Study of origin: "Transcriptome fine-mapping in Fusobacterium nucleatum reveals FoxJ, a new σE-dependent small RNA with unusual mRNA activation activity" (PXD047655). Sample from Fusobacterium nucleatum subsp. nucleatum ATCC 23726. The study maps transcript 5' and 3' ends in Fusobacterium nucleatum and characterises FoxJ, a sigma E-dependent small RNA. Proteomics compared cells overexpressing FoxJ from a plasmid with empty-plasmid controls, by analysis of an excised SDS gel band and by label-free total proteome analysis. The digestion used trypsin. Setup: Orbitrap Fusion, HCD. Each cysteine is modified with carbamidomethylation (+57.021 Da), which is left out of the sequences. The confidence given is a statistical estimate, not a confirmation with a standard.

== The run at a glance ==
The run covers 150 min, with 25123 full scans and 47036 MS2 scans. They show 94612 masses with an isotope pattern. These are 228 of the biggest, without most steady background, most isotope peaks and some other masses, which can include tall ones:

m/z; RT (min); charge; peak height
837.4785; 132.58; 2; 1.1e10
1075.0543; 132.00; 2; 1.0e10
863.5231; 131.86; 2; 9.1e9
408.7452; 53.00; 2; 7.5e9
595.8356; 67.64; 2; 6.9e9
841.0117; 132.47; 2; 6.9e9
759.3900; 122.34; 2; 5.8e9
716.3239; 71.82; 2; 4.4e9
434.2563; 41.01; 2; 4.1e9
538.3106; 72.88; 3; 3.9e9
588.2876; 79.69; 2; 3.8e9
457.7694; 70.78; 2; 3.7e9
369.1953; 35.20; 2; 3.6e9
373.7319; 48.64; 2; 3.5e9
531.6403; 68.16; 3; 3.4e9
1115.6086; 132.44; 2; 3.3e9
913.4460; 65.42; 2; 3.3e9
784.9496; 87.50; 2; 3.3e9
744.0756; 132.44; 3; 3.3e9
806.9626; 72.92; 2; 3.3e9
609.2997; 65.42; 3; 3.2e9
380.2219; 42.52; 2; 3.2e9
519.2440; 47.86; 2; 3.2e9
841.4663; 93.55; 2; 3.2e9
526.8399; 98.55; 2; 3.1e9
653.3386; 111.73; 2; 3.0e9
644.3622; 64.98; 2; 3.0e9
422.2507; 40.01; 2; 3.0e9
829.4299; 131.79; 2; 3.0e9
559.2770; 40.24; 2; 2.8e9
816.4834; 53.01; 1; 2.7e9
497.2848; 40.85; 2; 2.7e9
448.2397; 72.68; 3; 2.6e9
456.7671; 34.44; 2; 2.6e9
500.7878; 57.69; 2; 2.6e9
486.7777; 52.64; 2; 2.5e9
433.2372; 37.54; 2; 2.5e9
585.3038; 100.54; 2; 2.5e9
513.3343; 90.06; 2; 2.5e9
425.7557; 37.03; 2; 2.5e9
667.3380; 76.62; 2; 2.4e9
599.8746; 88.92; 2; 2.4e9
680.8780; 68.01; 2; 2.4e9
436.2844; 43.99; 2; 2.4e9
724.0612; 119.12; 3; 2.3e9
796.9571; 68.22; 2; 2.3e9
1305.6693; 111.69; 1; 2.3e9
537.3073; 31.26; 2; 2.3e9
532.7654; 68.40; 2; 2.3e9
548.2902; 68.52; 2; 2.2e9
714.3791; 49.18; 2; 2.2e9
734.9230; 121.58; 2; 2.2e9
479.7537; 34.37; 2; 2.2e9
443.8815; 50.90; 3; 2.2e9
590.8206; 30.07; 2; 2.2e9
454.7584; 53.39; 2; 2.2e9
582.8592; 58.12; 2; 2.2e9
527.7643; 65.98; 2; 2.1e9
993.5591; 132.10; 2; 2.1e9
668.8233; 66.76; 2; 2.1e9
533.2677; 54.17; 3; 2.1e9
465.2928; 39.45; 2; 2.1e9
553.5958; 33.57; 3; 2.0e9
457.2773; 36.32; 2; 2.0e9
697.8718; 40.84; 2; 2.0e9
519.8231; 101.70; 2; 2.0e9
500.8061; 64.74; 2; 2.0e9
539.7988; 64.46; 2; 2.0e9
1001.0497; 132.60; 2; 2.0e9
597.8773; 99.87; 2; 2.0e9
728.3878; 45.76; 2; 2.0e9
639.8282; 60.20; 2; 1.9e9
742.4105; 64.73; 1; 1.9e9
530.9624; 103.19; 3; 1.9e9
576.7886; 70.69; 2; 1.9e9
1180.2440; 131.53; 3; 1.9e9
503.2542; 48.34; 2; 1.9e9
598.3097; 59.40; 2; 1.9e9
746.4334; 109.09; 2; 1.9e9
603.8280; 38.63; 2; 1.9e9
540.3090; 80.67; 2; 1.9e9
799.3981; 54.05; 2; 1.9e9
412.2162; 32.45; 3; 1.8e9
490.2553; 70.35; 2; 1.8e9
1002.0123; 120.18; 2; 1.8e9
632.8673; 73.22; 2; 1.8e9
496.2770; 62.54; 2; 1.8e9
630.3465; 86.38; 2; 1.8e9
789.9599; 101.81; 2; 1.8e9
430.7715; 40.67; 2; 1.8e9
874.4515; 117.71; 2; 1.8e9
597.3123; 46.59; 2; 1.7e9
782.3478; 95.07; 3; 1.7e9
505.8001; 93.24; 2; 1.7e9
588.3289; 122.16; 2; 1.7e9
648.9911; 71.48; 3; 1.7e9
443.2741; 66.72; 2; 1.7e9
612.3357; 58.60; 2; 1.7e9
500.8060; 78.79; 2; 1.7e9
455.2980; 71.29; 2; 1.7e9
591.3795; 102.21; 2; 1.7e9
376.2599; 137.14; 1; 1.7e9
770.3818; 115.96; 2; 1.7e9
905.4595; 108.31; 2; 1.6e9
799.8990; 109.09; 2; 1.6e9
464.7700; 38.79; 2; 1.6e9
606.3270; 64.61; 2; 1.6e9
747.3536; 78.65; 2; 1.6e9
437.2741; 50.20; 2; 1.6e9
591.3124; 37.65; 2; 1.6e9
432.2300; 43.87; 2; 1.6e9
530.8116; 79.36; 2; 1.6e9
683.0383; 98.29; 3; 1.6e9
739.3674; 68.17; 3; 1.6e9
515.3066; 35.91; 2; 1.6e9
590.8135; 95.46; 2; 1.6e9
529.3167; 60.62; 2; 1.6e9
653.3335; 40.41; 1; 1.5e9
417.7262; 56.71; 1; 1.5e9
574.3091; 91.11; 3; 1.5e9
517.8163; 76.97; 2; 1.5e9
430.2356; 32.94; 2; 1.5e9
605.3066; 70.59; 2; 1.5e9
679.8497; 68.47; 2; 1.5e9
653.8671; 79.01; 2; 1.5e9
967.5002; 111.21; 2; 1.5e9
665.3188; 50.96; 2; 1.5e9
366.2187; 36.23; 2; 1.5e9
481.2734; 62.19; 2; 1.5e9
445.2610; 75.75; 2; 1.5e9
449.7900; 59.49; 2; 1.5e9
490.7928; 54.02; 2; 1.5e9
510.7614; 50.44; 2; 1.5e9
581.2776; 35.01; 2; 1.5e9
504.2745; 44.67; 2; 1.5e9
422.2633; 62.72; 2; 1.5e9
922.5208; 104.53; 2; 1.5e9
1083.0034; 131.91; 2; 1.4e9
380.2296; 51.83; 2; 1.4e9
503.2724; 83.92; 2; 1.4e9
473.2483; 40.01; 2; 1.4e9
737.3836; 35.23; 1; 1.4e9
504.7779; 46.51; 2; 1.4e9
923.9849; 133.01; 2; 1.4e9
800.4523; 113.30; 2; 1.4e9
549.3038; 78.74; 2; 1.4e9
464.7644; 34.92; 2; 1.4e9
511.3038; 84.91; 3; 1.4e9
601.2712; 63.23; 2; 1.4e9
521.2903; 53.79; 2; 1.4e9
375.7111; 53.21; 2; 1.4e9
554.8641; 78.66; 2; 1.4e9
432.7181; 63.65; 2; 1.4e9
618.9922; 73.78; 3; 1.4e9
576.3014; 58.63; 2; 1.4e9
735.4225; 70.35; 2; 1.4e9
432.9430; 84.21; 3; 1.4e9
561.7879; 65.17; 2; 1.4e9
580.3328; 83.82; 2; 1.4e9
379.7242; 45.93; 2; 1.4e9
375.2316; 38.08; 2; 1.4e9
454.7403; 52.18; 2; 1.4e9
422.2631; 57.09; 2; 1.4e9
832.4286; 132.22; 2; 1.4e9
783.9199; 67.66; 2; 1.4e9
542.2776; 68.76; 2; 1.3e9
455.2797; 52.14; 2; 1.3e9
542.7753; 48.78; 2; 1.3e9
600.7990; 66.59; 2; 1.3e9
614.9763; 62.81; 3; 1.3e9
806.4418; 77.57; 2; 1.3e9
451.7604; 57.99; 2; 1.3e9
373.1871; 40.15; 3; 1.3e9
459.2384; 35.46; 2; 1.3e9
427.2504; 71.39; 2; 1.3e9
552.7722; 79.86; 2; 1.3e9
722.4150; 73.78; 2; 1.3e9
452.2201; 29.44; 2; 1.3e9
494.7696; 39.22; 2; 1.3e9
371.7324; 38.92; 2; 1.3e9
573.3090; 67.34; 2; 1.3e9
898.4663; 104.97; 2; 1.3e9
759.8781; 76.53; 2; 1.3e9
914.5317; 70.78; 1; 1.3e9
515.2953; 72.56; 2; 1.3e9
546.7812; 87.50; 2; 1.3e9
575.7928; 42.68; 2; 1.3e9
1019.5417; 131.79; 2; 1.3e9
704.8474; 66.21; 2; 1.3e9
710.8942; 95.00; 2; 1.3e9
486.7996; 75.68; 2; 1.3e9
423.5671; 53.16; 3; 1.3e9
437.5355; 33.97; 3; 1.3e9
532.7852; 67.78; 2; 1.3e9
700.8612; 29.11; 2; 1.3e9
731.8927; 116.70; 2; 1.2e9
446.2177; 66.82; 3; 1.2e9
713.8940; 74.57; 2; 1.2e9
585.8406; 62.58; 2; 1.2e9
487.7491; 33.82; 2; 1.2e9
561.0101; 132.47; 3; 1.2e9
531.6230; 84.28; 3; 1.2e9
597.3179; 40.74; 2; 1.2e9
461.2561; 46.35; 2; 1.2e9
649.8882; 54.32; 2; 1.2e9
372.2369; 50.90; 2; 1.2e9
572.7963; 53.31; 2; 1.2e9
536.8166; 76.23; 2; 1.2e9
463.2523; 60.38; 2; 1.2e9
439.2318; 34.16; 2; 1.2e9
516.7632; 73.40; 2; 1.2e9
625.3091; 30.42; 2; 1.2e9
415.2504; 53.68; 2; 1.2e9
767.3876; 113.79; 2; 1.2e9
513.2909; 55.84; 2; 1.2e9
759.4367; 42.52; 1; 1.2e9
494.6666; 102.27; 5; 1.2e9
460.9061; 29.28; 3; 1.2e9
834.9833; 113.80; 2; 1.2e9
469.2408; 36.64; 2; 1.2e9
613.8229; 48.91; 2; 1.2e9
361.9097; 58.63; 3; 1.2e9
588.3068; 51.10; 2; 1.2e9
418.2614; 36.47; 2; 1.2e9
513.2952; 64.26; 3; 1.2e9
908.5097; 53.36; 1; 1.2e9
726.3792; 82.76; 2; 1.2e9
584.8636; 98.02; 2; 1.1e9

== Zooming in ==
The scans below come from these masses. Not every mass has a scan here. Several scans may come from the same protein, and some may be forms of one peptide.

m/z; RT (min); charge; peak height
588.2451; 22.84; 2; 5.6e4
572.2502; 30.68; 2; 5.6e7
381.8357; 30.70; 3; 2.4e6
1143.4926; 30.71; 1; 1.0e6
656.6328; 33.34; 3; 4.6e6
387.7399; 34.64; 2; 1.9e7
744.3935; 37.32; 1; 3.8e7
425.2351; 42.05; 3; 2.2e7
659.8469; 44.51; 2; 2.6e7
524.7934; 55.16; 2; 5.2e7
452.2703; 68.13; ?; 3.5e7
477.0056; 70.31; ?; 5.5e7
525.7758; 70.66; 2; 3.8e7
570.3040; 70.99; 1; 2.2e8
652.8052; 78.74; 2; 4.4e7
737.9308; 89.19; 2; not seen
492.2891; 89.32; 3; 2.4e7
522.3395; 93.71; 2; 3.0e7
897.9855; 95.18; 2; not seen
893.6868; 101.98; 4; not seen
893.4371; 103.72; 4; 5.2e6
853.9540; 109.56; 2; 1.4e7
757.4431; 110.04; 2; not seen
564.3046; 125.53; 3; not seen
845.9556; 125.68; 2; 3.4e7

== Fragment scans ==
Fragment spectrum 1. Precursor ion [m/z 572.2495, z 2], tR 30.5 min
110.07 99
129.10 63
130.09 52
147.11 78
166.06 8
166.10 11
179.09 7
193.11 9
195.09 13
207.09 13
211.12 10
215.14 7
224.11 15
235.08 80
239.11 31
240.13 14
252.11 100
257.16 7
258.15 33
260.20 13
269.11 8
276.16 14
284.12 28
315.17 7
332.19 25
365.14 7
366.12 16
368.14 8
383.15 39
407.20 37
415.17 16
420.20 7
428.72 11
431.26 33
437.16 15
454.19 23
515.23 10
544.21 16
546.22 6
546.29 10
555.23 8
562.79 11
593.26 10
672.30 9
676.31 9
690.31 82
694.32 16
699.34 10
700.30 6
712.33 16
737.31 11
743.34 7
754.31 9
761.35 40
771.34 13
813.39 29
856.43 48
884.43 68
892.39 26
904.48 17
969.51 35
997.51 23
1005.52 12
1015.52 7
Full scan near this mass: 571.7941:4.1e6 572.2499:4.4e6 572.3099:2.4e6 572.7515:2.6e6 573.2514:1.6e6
Candidate sequences: {"NHMAPGEMEK": 0.99}
Protein: Pyridine nucleotide-disulfide oxidoreductase (HMPREF0397_0780, D5RC45)
Peak labels: 110.07: immonium H, 129.10: y1-H2O, 130.09: y1-NH3, 147.11: y1, 224.11: a2, 235.08: b2-NH3, 252.11: b2, 258.15: y2-H2O, 269.11: int HM, 276.16: y2, 284.12: int PGE, 365.14: b3-H2O, 366.12: b3-NH3, 383.15: b3, 407.20: y3, 415.17: int PGEM, 437.16: b4-NH3, 454.19: b4, 515.23: y9++, 544.21: int PGEME, 593.26: y5, 672.30: y6-H2O, 690.31: y6, 737.31: b7, 743.34: y7-H2O, 761.35: y7, 892.39: y8
Looks chimeric with: HTSGTIDVGQK/2 at m/z 571.79, with 239.11: b2, 332.19: y3, 431.26: y4, 546.29: y5, 712.33: b7, 904.48: y9, 1005.52: y10

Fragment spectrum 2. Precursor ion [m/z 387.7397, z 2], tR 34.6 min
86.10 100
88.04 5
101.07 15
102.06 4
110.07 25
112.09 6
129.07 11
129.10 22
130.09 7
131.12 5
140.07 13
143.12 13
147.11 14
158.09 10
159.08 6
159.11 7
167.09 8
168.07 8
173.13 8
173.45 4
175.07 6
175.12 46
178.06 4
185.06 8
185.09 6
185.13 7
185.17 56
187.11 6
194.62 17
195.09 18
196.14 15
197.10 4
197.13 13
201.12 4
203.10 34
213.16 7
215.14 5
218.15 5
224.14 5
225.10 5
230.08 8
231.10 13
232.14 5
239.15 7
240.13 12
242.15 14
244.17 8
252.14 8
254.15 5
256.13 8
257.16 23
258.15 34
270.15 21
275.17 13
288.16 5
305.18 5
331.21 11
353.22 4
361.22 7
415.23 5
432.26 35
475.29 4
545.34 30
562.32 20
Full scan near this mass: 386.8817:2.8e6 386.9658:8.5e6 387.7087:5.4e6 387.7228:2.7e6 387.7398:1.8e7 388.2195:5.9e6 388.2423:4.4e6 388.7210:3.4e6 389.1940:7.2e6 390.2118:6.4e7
Candidate sequences: {"LVSSLQK": 0.55, "none of these": 0.45}
Protein: Response regulator receiver domain protein (HMPREF0397_0773, D5RC38), if the peptide is right
Peak labels: 86.10: immonium L/I, 101.07: immonium Q, 129.10: y1-H2O, 130.09: y1-NH3, 147.11: y1, 185.17: a2, 213.16: b2, 257.16: y2-H2O, 258.15: y2-NH3, 270.15: int SSL-H2O, 275.17: y2, 288.16: int SSL, 475.29: y4, 562.32: y5

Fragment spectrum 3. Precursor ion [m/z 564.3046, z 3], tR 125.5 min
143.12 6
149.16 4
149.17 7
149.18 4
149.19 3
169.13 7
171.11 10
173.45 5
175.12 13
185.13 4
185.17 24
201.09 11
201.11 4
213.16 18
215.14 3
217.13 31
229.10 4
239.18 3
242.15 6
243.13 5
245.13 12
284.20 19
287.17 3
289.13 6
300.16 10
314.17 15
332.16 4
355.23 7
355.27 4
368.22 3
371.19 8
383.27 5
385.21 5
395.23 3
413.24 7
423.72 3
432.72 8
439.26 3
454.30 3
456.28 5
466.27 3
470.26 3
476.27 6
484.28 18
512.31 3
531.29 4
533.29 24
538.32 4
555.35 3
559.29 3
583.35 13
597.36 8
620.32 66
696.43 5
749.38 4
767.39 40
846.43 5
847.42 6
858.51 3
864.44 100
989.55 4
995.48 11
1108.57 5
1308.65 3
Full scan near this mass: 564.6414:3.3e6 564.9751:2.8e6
Candidate sequences: {"VLAVAELMPFSGGLMR": 0.99}
Protein: Pyridine nucleotide-disulfide oxidoreductase (HMPREF0397_0780, D5RC45)
Peak labels: 143.12: int AV-CO, 171.11: int AV, 175.12: y1, 185.13: int LA, 185.17: a2, 201.09: int AE, 201.11: int MP-CO, 213.16: b2, 215.14: int EL-CO, 217.13: int PF-CO, 229.10: int MP, 242.15: int AVA, 243.13: int EL, 245.13: int PF, 284.20: b3, 289.13: y2-NH3, 300.16: int VAE, 314.17: int AEL, 332.16: int PFS, 355.23: int LAVA, 355.27: a4, 371.19: int AVAE, 383.27: b4, 413.24: int VAEL, 423.72: y8-H2O++, 432.72: y8++, 454.30: b5, 476.27: y4, 533.29: y5, 555.35: a6, 559.29: int PFSGGL, 583.35: b6, 620.32: y6, 696.43: b7, 749.38: y7-H2O, 767.39: y7, 846.43: y8-H2O, 847.42: y8-NH3, 864.44: y8, 995.48: y9, 1108.57: y10, 1308.65: y12

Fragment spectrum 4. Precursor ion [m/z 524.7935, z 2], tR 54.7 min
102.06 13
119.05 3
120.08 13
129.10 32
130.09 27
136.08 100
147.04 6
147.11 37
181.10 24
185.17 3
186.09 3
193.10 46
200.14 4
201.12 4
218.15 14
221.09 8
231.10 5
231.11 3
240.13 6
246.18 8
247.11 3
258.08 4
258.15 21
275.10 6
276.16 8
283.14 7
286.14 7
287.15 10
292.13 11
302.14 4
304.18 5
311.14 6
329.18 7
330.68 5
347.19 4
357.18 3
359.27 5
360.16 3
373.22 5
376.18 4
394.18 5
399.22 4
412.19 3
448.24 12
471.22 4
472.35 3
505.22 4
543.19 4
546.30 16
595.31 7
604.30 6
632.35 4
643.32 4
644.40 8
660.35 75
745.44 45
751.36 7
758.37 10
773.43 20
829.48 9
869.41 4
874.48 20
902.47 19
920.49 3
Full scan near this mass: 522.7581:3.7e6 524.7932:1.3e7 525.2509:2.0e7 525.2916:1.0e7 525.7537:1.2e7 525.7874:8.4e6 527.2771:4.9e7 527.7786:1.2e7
Candidate sequences: {"FRIENIEK": 0.99}
Protein: Pyridine nucleotide-disulfide oxidoreductase (HMPREF0397_0780, D5RC45)
Peak labels: 102.06: immonium E, 120.08: immonium F, 129.10: y1-H2O, 130.09: y1-NH3, 147.11: y1, 258.15: y2-H2O, 276.16: y2, 287.15: b2-NH3, 304.18: b2, 330.68: b5++, 357.18: int IEN, 546.30: b4, 632.35: a5, 643.32: b5-NH3, 660.35: b5, 745.44: a6, 773.43: b6, 874.48: a7, 902.47: b7
Looks chimeric with: YQYFTEAK/2 at m/z 525.25, with 218.15: y2, 292.13: b2, 347.19: y3, 448.24: y4, 595.31: y5, 758.37: y6

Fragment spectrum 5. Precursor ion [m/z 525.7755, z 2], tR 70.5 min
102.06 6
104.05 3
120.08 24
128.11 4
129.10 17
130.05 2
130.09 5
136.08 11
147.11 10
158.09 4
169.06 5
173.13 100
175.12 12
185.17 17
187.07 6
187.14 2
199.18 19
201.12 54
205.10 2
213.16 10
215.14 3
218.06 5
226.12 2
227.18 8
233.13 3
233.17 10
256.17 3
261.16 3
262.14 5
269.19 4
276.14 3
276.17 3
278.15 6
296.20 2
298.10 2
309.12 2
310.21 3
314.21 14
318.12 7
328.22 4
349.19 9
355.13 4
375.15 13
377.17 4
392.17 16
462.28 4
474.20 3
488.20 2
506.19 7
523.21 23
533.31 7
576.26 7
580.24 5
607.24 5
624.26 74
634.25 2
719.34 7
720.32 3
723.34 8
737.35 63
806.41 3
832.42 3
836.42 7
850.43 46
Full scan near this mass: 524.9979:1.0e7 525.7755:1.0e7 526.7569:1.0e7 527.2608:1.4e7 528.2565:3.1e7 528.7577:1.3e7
Candidate sequences: {"SIILTMGCR": 0.99}
Protein: Pyridine nucleotide-disulfide oxidoreductase (HMPREF0397_0780, D5RC45)
Peak labels: 104.05: immonium M, 158.09: y1-NH3, 173.13: a2, 175.12: y1, 187.14: int LT-CO, 199.18: int II-CO, 201.12: b2, 215.14: int LT, 218.06: int GC, 227.18: int II, 296.20: b3-H2O, 310.21: int ILT-H2O, 314.21: b3, 318.12: y2-NH3, 328.22: int ILT, 375.15: y3-NH3, 392.17: y3, 506.19: y4-NH3, 523.21: y4, 607.24: y5-NH3, 624.26: y5, 719.34: y6-H2O, 720.32: y6-NH3, 737.35: y6, 832.42: y7-H2O, 850.43: y7

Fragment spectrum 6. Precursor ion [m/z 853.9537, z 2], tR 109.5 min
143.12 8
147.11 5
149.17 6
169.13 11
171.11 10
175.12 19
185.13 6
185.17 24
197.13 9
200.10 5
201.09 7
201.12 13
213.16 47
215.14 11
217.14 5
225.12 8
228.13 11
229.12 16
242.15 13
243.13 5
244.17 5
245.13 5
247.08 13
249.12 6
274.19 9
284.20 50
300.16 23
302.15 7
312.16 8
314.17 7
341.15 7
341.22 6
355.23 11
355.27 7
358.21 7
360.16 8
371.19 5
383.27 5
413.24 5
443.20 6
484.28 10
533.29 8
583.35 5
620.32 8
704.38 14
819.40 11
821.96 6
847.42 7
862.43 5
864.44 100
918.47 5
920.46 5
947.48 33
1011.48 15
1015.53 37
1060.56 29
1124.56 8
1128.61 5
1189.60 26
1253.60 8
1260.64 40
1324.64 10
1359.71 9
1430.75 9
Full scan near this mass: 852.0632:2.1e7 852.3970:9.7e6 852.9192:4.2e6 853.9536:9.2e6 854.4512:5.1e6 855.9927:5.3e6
Compared with scan 3, this peptide measures about 16.00 Da heavier. The peaks in common include scan 3's b2, b3, b4, b6, y1, y5, y6 and y8. Shifted by that mass: scan 3's y9 to 1011.48, y10 to 1124.56, y12 to 1324.64.
Candidate sequences: {"VLAVAELM[Oxidation]PFSGGLMR": 0.99}
Protein: Pyridine nucleotide-disulfide oxidoreductase (HMPREF0397_0780, D5RC45)
Peak labels: 175.12: y1, 185.17: a2, 213.16: b2, 228.13: int GGL, 242.15: int AVA, 284.20: b3, 300.16: int VAE, 302.15: int GLM, 314.17: int AEL, 355.23: int LAVA, 355.27: a4, 371.19: int AVAE, 383.27: b4, 413.24: int VAEL, 533.29: y5, 583.35: b6, 620.32: y6, 821.96: precursor-CH4SO++, 847.42: y8-NH3, 864.44: y8, 947.48: y9-CH4SO, 1011.48: y9, 1060.56: y10-CH4SO, 1124.56: y10, 1189.60: y11-CH4SO, 1253.60: y11, 1260.64: y12-CH4SO, 1324.64: y12, 1359.71: y13-CH4SO, 1430.75: y14-CH4SO

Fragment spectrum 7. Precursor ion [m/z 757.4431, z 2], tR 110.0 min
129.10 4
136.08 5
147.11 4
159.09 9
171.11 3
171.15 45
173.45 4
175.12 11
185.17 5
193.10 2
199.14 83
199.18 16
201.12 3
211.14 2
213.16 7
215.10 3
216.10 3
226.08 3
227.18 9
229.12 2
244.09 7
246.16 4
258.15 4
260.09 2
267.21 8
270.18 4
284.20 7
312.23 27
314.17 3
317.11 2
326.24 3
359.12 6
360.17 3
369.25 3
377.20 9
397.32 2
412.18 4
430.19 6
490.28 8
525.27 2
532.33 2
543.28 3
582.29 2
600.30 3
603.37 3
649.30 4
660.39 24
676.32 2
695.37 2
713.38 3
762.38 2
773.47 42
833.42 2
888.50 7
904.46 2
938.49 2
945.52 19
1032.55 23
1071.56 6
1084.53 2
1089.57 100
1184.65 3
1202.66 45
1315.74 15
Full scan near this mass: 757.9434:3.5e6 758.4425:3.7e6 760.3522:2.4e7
Candidate sequences: {"VVILGSGDIGLIMAR": 0.99}
Protein: Pyridine nucleotide-disulfide oxidoreductase (HMPREF0397_0780, D5RC45)
Peak labels: 171.11: int LG, 171.15: a2, 175.12: y1, 185.17: int VI-CO, 199.14: b2, 199.18: int IL-CO, 201.12: int DI-CO, 213.16: int VI, 227.18: int IL, 229.12: int DI, 246.16: y2, 258.15: int LGS, 260.09: int SGD, 284.20: int ILG, 312.23: b3, 317.11: int GSGD, 326.24: int VIL, 360.17: y3-NH3, 377.20: y3, 490.28: y4, 603.37: y5, 660.39: y6, 773.47: y7, 888.50: y8, 945.52: y9, 1032.55: y10, 1071.56: y11-H2O, 1089.57: y11, 1184.65: y12-H2O, 1202.66: y12, 1315.74: y13

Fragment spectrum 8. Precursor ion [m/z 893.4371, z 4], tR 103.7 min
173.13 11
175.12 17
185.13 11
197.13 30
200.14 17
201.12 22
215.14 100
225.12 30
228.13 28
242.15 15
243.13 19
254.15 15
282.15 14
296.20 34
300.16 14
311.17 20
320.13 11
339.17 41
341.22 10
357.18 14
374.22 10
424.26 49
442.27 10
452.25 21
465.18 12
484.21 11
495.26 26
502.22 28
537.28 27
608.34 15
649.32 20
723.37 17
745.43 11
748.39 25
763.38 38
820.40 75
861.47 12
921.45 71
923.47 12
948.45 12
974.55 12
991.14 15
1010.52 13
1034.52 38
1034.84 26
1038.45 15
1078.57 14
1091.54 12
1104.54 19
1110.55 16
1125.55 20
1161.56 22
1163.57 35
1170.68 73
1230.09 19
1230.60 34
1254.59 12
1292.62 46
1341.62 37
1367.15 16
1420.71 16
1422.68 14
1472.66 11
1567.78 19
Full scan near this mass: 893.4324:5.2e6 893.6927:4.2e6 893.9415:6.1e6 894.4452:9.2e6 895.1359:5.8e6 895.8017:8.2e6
Candidate sequences: {"ELGGILQQCIHNGFGLHEFKEELTGPEYAQR": 0.90}
Protein: Pyridine nucleotide-disulfide oxidoreductase (HMPREF0397_0780, D5RC45)
Peak labels: 175.12: y1, 215.14: a2, 225.12: b2-H2O, 228.13: int LGG, 242.15: int LQ, 243.13: b2, 282.15: b3-H2O, 300.16: b3, 339.17: b4-H2O, 341.22: int LGGI, 357.18: b4, 374.22: y3, 452.25: b5-H2O, 537.28: y4, 763.38: y6, 820.40: y7, 921.45: y8, 1034.52: y9, 1104.54: y19++, 1161.56: y20++, 1163.57: y10, 1230.09: y21++, 1230.60: y21++ isotope, 1292.62: y11, 1420.71: b13, 1567.78: b14

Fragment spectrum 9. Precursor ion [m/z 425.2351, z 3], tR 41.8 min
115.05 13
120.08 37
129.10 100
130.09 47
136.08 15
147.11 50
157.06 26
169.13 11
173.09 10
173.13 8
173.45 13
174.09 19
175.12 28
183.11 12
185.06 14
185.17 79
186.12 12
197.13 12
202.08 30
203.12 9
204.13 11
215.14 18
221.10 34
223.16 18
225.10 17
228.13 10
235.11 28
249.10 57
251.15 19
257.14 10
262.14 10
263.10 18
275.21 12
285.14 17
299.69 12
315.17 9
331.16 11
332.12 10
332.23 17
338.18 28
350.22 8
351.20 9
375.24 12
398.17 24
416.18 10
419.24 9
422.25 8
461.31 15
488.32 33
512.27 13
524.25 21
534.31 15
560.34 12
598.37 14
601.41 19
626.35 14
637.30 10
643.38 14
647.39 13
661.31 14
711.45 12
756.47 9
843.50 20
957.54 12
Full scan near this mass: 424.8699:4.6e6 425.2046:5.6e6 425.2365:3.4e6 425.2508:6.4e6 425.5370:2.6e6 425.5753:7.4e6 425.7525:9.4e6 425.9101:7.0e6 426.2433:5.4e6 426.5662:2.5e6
Candidate sequences: {"SNDFVIHSVKK": 0.99}
Protein: Pyridine nucleotide-disulfide oxidoreductase (HMPREF0397_0780, D5RC45)
Peak labels: 120.08: immonium F, 129.10: y1-H2O, 130.09: y1-NH3, 147.11: y1, 174.09: a2, 185.06: b2-NH3, 202.08: b2, 275.21: y2, 299.69: y5++, 338.18: int IHS, 350.22: int VIH, 461.31: y4, 598.37: y5, 711.45: y6

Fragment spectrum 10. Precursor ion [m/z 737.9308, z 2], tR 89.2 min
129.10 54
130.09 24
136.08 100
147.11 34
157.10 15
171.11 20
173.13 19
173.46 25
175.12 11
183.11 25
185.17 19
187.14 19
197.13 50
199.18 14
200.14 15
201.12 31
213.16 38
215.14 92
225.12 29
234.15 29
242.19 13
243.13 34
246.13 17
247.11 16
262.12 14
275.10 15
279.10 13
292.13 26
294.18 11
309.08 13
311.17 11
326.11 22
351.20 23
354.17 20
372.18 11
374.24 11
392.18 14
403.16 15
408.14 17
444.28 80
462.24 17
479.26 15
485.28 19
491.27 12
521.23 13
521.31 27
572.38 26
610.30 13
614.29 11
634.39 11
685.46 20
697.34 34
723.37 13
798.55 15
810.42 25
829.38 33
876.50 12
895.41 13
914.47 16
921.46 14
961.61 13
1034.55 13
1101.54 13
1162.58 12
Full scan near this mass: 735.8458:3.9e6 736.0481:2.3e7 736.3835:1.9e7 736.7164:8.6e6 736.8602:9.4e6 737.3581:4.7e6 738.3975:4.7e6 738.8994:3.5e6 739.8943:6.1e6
Candidate sequences: {"IGVEDYILKPISK": 0.99}
Protein: Response regulator receiver domain protein (HMPREF0397_0773, D5RC38)
Peak labels: 129.10: y1-H2O, 130.09: y1-NH3, 136.08: immonium Y, 147.11: y1, 171.11: b2, 234.15: y2, 242.19: a3, 392.18: int DYI, 408.14: int EDY, 444.28: y4, 521.23: int EDYI, 572.38: y5, 685.46: y6, 798.55: y7, 961.61: y8
Looks chimeric with: VTLNGDGNAIFNLK/2 at m/z 738.40, with 201.12: b2, 374.24: y3, 521.31: y4, 634.39: y5, 876.50: y8, 1162.58: y11

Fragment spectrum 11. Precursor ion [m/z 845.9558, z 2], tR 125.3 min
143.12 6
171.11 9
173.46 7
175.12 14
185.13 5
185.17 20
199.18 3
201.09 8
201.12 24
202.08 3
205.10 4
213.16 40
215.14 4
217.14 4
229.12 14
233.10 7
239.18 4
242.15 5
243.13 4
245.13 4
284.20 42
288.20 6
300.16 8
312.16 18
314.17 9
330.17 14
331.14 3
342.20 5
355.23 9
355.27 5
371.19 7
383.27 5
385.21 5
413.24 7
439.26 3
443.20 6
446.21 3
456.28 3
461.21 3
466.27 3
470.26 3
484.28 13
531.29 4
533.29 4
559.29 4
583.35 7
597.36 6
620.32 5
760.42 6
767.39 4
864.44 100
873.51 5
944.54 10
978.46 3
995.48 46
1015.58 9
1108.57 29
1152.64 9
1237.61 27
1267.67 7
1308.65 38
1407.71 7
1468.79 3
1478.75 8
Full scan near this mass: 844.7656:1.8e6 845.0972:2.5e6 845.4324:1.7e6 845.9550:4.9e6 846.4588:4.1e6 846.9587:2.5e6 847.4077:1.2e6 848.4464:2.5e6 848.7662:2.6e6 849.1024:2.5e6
The same neutral mass as scan 3, in a different charge state and at about the same time. Shared peaks include scan 3's y1, y5, y6, y7, y8, y9, y10 and y12.
Candidate sequences: {"VLAVAELMPFSGGLMR": 0.99}
Protein: Pyridine nucleotide-disulfide oxidoreductase (HMPREF0397_0780, D5RC45)
Peak labels: 143.12: int AV-CO, 171.11: int AV, 175.12: y1, 185.13: int LA, 185.17: a2, 201.09: int AE, 202.08: int SGG, 213.16: b2, 215.14: int EL-CO, 217.14: int LM-CO, 242.15: int AVA, 243.13: int EL, 245.13: int LM, 284.20: b3, 300.16: int VAE, 314.17: int AEL, 355.23: int LAVA, 355.27: a4, 371.19: int AVAE, 383.27: b4, 413.24: int VAEL, 446.21: int PFSGG, 533.29: y5, 559.29: int PFSGGL, 583.35: b6, 620.32: y6, 767.39: y7, 864.44: y8, 978.46: y9-NH3, 995.48: y9, 1108.57: y10, 1237.61: y11, 1308.65: y12, 1407.71: y13, 1478.75: y14

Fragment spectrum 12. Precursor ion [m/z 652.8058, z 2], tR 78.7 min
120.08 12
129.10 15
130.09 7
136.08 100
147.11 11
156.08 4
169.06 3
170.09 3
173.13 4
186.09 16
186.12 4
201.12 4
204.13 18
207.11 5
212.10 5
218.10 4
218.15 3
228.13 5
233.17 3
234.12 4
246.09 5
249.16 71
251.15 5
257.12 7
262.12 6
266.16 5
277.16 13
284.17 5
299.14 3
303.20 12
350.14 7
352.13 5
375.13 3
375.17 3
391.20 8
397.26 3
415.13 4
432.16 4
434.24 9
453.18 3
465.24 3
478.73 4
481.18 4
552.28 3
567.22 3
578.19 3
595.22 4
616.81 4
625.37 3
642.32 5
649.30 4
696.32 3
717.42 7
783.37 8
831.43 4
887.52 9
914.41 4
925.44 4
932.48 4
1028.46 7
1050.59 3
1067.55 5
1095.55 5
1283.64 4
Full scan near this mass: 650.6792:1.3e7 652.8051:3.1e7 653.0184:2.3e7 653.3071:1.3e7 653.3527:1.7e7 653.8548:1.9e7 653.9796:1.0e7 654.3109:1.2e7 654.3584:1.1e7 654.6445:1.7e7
Candidate sequences: {"YINMEGYMVGK": 0.99}
Protein: Pyridine nucleotide-disulfide oxidoreductase (HMPREF0397_0780, D5RC45)
Peak labels: 129.10: y1-H2O, 130.09: y1-NH3, 136.08: immonium Y, 147.11: y1, 186.12: y2-H2O, 204.13: y2, 218.10: int NM-CO, 228.13: int IN, 246.09: int NM, 249.16: a2, 277.16: b2, 303.20: y3, 350.14: int EGY, 352.13: int GYM, 375.13: int NME, 391.20: b3, 432.16: int NMEG, 434.24: y4, 481.18: int MEGY, 783.37: y7, 914.41: y8, 1028.46: y9

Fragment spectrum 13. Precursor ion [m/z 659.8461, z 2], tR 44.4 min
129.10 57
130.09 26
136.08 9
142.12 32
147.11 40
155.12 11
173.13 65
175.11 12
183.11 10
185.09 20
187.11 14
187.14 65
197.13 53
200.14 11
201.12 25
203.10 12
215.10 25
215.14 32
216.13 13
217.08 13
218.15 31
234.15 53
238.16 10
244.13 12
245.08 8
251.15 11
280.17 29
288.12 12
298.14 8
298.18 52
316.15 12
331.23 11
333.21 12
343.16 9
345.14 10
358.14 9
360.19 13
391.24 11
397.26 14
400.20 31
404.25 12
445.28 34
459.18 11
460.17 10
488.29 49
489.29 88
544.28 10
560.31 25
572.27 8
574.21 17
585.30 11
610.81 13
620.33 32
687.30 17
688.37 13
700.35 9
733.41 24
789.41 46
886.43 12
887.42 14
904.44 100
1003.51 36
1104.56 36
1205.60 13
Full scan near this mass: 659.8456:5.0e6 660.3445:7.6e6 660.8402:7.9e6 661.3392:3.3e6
Candidate sequences: {"ITTVDTQDNIAK": 0.99}
Protein: Response regulator receiver domain protein (HMPREF0397_0773, D5RC38)
Peak labels: 129.10: y1-H2O, 130.09: y1-NH3, 147.11: y1, 175.11: int TT-CO, 185.09: int TT-H2O, 187.11: int VD-CO, 187.14: a2, 197.13: b2-H2O, 200.14: y2-H2O, 201.12: y2-NH3, 203.10: int TT, 215.10: int VD, 215.14: b2, 217.08: int DT, 218.15: y2, 298.14: int TVD-H2O, 298.18: b3-H2O, 316.15: int TVD, 331.23: y3, 343.16: int DNI, 345.14: int DTQ, 358.14: int QDN, 445.28: y4, 460.17: int DTQD, 560.31: y5, 688.37: y6, 789.41: y7, 886.43: y8-H2O, 887.42: y8-NH3, 904.44: y8, 1003.51: y9, 1104.56: y10, 1205.60: y11

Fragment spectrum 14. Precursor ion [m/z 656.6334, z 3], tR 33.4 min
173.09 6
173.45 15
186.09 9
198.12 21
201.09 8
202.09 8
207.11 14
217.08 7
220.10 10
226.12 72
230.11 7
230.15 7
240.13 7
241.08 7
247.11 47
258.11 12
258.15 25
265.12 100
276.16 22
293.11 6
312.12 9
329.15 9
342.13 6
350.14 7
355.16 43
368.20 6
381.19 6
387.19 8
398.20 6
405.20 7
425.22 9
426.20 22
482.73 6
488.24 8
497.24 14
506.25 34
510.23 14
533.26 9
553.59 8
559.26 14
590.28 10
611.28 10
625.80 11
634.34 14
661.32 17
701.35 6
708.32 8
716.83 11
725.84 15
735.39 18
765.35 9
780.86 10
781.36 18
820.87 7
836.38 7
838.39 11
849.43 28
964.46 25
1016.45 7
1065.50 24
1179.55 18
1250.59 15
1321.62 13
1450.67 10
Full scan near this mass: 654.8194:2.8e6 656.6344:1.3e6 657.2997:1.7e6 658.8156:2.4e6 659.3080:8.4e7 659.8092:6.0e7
Candidate sequences: {"EYPQEAANTDNTKTEEK": 0.99}
Protein: Lipoprotein (HMPREF0397_0449, D5RB64)
Peak labels: 173.09: int EA-CO, 186.09: int AN, 198.12: int PQ-CO, 201.09: int EA, 217.08: int TD, 226.12: int PQ, 230.11: int QE-CO, 230.15: int TK, 258.11: int QE, 258.15: y2-H2O, 265.12: a2, 276.16: y2, 293.11: b2, 329.15: int QEA, 355.16: int PQE, 368.20: y6++, 387.19: y3-H2O, 405.20: y3, 425.22: y7++, 426.20: int PQEA, 482.73: y8++, 488.24: y4-H2O, 497.24: int PQEAA, 506.25: y4, 533.26: y9++, 559.26: y15+++, 590.28: y10++, 611.28: int PQEAAN, 625.80: y11++, 634.34: y5, 661.32: y12++, 716.83: y13-H2O++, 725.84: y13++, 735.39: y6, 780.86: y14-H2O++, 781.36: y14-NH3++, 838.39: y15++, 849.43: y7, 964.46: y8, 1065.50: y9, 1179.55: y10, 1250.59: y11, 1321.62: y12, 1450.67: y13

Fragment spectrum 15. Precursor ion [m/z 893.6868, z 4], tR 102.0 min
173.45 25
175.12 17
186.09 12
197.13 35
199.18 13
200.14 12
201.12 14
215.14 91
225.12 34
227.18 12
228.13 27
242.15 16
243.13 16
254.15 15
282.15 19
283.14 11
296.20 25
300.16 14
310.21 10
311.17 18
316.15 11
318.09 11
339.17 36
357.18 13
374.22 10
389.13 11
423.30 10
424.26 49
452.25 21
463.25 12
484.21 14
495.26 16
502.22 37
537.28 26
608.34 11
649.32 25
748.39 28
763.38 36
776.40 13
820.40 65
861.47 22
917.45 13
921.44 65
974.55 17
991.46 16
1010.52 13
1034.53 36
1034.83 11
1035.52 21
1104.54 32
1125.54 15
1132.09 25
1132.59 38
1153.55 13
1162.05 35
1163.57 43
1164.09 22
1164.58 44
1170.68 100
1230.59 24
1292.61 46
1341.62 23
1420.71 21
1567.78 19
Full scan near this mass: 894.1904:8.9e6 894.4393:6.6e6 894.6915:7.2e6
Against scan 8, this peptide measures about 1.00 Da heavier. Shared peaks include scan 8's y4, y6, y7, y8, y9, y10, y11 and y19++. Moved by the same mass, divided by the ion's charge: that scan's y20++ to 1162.05, y21++ to 1230.59.
Candidate sequences: {"ELGGILQQCIHN[Deamidated]GFGLHEFKEELTGPEYAQR": 0.98}
Protein: Pyridine nucleotide-disulfide oxidoreductase (HMPREF0397_0780, D5RC45)
Peak labels: 175.12: y1, 199.18: int IL-CO, 215.14: a2, 225.12: b2-H2O, 227.18: int IL, 228.13: int LGG, 242.15: int LQ, 243.13: b2, 282.15: b3-H2O, 300.16: b3, 339.17: b4-H2O, 357.18: b4, 374.22: y3, 452.25: b5-H2O, 537.28: y4, 763.38: y6, 820.40: y7, 917.45: y15++, 921.44: y8, 1034.53: y9, 1034.83: y26+++, 1104.54: y19++, 1162.05: y20++, 1163.57: y10, 1230.59: y21++, 1292.61: y11, 1420.71: y12, 1567.78: y13

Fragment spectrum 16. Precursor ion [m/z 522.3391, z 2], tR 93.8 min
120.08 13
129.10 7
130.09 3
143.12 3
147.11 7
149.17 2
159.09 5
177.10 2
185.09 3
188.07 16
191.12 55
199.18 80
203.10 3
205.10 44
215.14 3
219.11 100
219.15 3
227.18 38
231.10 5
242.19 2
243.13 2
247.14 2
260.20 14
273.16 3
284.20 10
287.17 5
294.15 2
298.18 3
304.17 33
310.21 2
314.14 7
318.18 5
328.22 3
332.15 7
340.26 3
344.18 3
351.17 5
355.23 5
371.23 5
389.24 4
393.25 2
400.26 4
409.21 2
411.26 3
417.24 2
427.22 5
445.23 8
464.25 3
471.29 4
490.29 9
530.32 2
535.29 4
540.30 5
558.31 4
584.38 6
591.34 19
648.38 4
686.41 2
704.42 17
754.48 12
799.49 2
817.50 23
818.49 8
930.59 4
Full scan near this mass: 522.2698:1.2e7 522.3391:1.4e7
Candidate sequences: {"LLLLTTELK": 0.99}
Protein: Response regulator receiver domain protein (HMPREF0397_0773, D5RC38)
Peak labels: 129.10: y1-H2O, 130.09: y1-NH3, 147.11: y1, 199.18: a2, 227.18: b2, 242.19: y2-H2O, 260.20: y2, 310.21: int LLT-H2O, 314.14: int TTE-H2O, 328.22: int LLT, 332.15: int TTE, 340.26: b3, 344.18: int TEL, 371.23: y3-H2O, 389.24: y3, 445.23: int LTTE, 490.29: y4, 591.34: y5, 686.41: y6-H2O, 704.42: y6, 799.49: y7-H2O, 817.50: y7, 930.59: y8
Looks chimeric with: IIGILALGM[Oxidation]K/2 at m/z 522.83, with 284.20: b3, 294.15: y2, 351.17: y3, 464.25: y4, 535.29: y5, 648.38: y6

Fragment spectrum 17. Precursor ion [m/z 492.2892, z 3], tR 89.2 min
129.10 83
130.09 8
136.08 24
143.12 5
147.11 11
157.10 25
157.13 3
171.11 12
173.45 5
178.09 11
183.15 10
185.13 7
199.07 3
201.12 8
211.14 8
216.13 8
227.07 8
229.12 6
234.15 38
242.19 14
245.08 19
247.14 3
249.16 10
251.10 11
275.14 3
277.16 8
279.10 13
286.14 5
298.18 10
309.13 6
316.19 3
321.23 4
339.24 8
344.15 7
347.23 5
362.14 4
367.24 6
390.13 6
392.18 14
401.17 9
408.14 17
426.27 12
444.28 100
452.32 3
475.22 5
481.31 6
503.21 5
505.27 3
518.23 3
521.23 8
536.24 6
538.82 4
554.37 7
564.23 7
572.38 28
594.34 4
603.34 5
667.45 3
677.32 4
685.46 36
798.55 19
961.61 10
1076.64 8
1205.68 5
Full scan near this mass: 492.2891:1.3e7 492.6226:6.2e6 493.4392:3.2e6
Same neutral mass as scan 10, in a different charge state and at about the same time. Shared peaks include that scan's b2, y1, y2, y4, y5, y6, y7 and y8.
Candidate sequences: {"IGVEDYILKPISK": 0.99}
Protein: Response regulator receiver domain protein (HMPREF0397_0773, D5RC38)
Peak labels: 129.10: y1-H2O, 130.09: y1-NH3, 136.08: immonium Y, 143.12: a2, 147.11: y1, 157.10: int GV, 171.11: b2, 183.15: int PI-CO, 201.12: int IS, 211.14: int PI, 216.13: y2-H2O, 227.07: int ED-H2O, 229.12: int VE, 234.15: y2, 242.19: a3, 245.08: int ED, 249.16: int YI-CO, 251.10: int DY-CO, 277.16: int YI, 279.10: int DY, 286.14: int GVE, 298.18: int PIS, 339.24: int LKP, 344.15: int VED, 347.23: y3, 390.13: int EDY-H2O, 392.18: int DYI, 401.17: int GVED, 408.14: int EDY, 426.27: y4-H2O, 444.28: y4, 452.32: int ILKP, 481.31: y8++, 505.27: int DYIL, 521.23: int EDYI, 538.82: y9++, 554.37: y5-H2O, 572.38: y5, 594.34: y10-H2O++, 603.34: y10++, 667.45: y6-H2O, 677.32: b6, 685.46: y6, 798.55: y7, 961.61: y8, 1076.64: y9, 1205.68: y10

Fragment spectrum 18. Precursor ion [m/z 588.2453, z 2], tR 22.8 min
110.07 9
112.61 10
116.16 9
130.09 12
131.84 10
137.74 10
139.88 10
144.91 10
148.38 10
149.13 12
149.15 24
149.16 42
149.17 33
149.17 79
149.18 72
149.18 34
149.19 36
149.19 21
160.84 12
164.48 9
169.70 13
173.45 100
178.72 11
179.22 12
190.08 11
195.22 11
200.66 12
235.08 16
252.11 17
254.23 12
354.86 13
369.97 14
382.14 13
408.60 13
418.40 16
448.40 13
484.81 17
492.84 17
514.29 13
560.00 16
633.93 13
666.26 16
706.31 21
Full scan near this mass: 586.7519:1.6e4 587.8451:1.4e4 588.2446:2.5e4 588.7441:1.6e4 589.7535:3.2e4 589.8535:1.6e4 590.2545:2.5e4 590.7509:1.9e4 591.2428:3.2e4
Candidate sequences: {"NHM[Oxidation]APGEM[Oxidation]EK": 0.60, "none of these": 0.40}
Protein: Pyridine nucleotide-disulfide oxidoreductase (HMPREF0397_0780, D5RC45), if the peptide is right
Peak labels: 110.07: immonium H, 130.09: y1-NH3, 235.08: b2-NH3, 252.11: b2, 706.31: y6

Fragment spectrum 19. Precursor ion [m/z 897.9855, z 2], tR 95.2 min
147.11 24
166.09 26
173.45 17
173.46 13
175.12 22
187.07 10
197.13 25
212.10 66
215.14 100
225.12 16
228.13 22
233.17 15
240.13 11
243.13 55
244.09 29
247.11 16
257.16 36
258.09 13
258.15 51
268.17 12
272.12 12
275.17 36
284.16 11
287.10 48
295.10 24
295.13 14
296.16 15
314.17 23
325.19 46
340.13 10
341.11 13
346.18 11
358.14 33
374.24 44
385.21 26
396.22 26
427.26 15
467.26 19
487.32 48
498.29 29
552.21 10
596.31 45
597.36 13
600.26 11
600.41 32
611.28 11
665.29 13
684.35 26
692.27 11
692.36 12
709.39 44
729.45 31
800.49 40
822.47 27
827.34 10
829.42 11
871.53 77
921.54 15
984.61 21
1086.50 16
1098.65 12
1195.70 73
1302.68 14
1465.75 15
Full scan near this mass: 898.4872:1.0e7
Candidate sequences: {"ELAN[Deamidated]GNPNIAAEILVQK": 0.90, "ELANGN[Deamidated]PNIAAEILVQK": 0.05}
Protein: Lipoprotein (HMPREF0397_0449, D5RB64)
Peak labels for the first candidate: 147.11: y1, 187.07: int AN[Deamidated], 212.10: int NP, 215.14: a2, 225.12: b2-H2O, 228.13: int NI, 243.13: b2, 244.09: int AN[Deamidated]G, 257.16: y2-H2O, 258.15: y2-NH3, 272.12: int AAE, 275.17: y2, 287.10: int N[Deamidated]GN, 296.16: b3-H2O, 314.17: b3, 325.19: int PNI, 358.14: int AN[Deamidated]GN, 374.24: y3, 385.21: int IAAE, 396.22: int PNIA, 427.26: int AEIL, 467.26: int PNIAA, 487.32: y4, 596.31: int PNIAAE, 600.26: b6, 600.41: y5, 729.45: y6, 800.49: y7, 871.53: y8, 984.61: y9, 1098.65: y10, 1195.70: y11

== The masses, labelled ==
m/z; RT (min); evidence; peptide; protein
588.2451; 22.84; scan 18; NHM[Oxidation]APGEM[Oxidation]EK (uncertain); Pyridine nucleotide-disulfide oxidoreductase (D5RC45), if the peptide is right
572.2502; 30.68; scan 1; NHMAPGEMEK; Pyridine nucleotide-disulfide oxidoreductase (D5RC45)
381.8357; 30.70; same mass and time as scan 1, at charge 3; NHMAPGEMEK; Pyridine nucleotide-disulfide oxidoreductase (D5RC45)
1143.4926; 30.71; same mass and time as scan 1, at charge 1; NHMAPGEMEK; Pyridine nucleotide-disulfide oxidoreductase (D5RC45)
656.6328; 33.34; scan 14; EYPQEAANTDNTKTEEK; Lipoprotein (D5RB64)
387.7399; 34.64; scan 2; LVSSLQK (uncertain); Response regulator receiver domain protein (D5RC38), if the peptide is right
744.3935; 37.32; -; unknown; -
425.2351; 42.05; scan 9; SNDFVIHSVKK; Pyridine nucleotide-disulfide oxidoreductase (D5RC45)
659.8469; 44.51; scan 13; ITTVDTQDNIAK; Response regulator receiver domain protein (D5RC38)
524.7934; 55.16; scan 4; FRIENIEK; Pyridine nucleotide-disulfide oxidoreductase (D5RC45)
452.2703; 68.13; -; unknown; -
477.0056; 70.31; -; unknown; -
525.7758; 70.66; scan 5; SIILTMGCR; Pyridine nucleotide-disulfide oxidoreductase (D5RC45)
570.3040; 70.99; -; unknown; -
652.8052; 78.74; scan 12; YINMEGYMVGK; Pyridine nucleotide-disulfide oxidoreductase (D5RC45)
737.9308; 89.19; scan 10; IGVEDYILKPISK; Response regulator receiver domain protein (D5RC38)
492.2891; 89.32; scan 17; IGVEDYILKPISK; Response regulator receiver domain protein (D5RC38)
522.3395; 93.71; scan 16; LLLLTTELK; Response regulator receiver domain protein (D5RC38)
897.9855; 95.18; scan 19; ELAN[Deamidated]GNPNIAAEILVQK (site uncertain); Lipoprotein (D5RB64)
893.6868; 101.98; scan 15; ELGGILQQCIHN[Deamidated]GFGLHEFKEELTGPEYAQR; Pyridine nucleotide-disulfide oxidoreductase (D5RC45)
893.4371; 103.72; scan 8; ELGGILQQCIHNGFGLHEFKEELTGPEYAQR; Pyridine nucleotide-disulfide oxidoreductase (D5RC45)
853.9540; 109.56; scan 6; VLAVAELM[Oxidation]PFSGGLMR; Pyridine nucleotide-disulfide oxidoreductase (D5RC45)
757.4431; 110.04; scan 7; VVILGSGDIGLIMAR; Pyridine nucleotide-disulfide oxidoreductase (D5RC45)
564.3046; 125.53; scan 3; VLAVAELMPFSGGLMR; Pyridine nucleotide-disulfide oxidoreductase (D5RC45)
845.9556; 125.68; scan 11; VLAVAELMPFSGGLMR; Pyridine nucleotide-disulfide oxidoreductase (D5RC45)

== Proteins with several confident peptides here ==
- Scans 1, 3, 4, 5, 6, 7, 8, 9, 11, 12 and 15: 8 peptides of Pyridine nucleotide-disulfide oxidoreductase (HMPREF0397_0780, D5RC45). These scans cover residues 39-69, 112-120, 146-156, 158-172, 181-196, 348-355 and 376-396 of its 421 residues. Scan 18 may belong here too.
- Scans 10, 13, 16 and 17: 3 peptides of Response regulator receiver domain protein (HMPREF0397_0773, D5RC38). These scans cover residues 97-109, 139-150 and 212-220 of its 261 residues. Scan 2 may belong here too.
- Scans 14 and 19: 2 peptides of Lipoprotein (HMPREF0397_0449, D5RB64). These scans cover residues 55-71 and 178-194 of its 196 residues.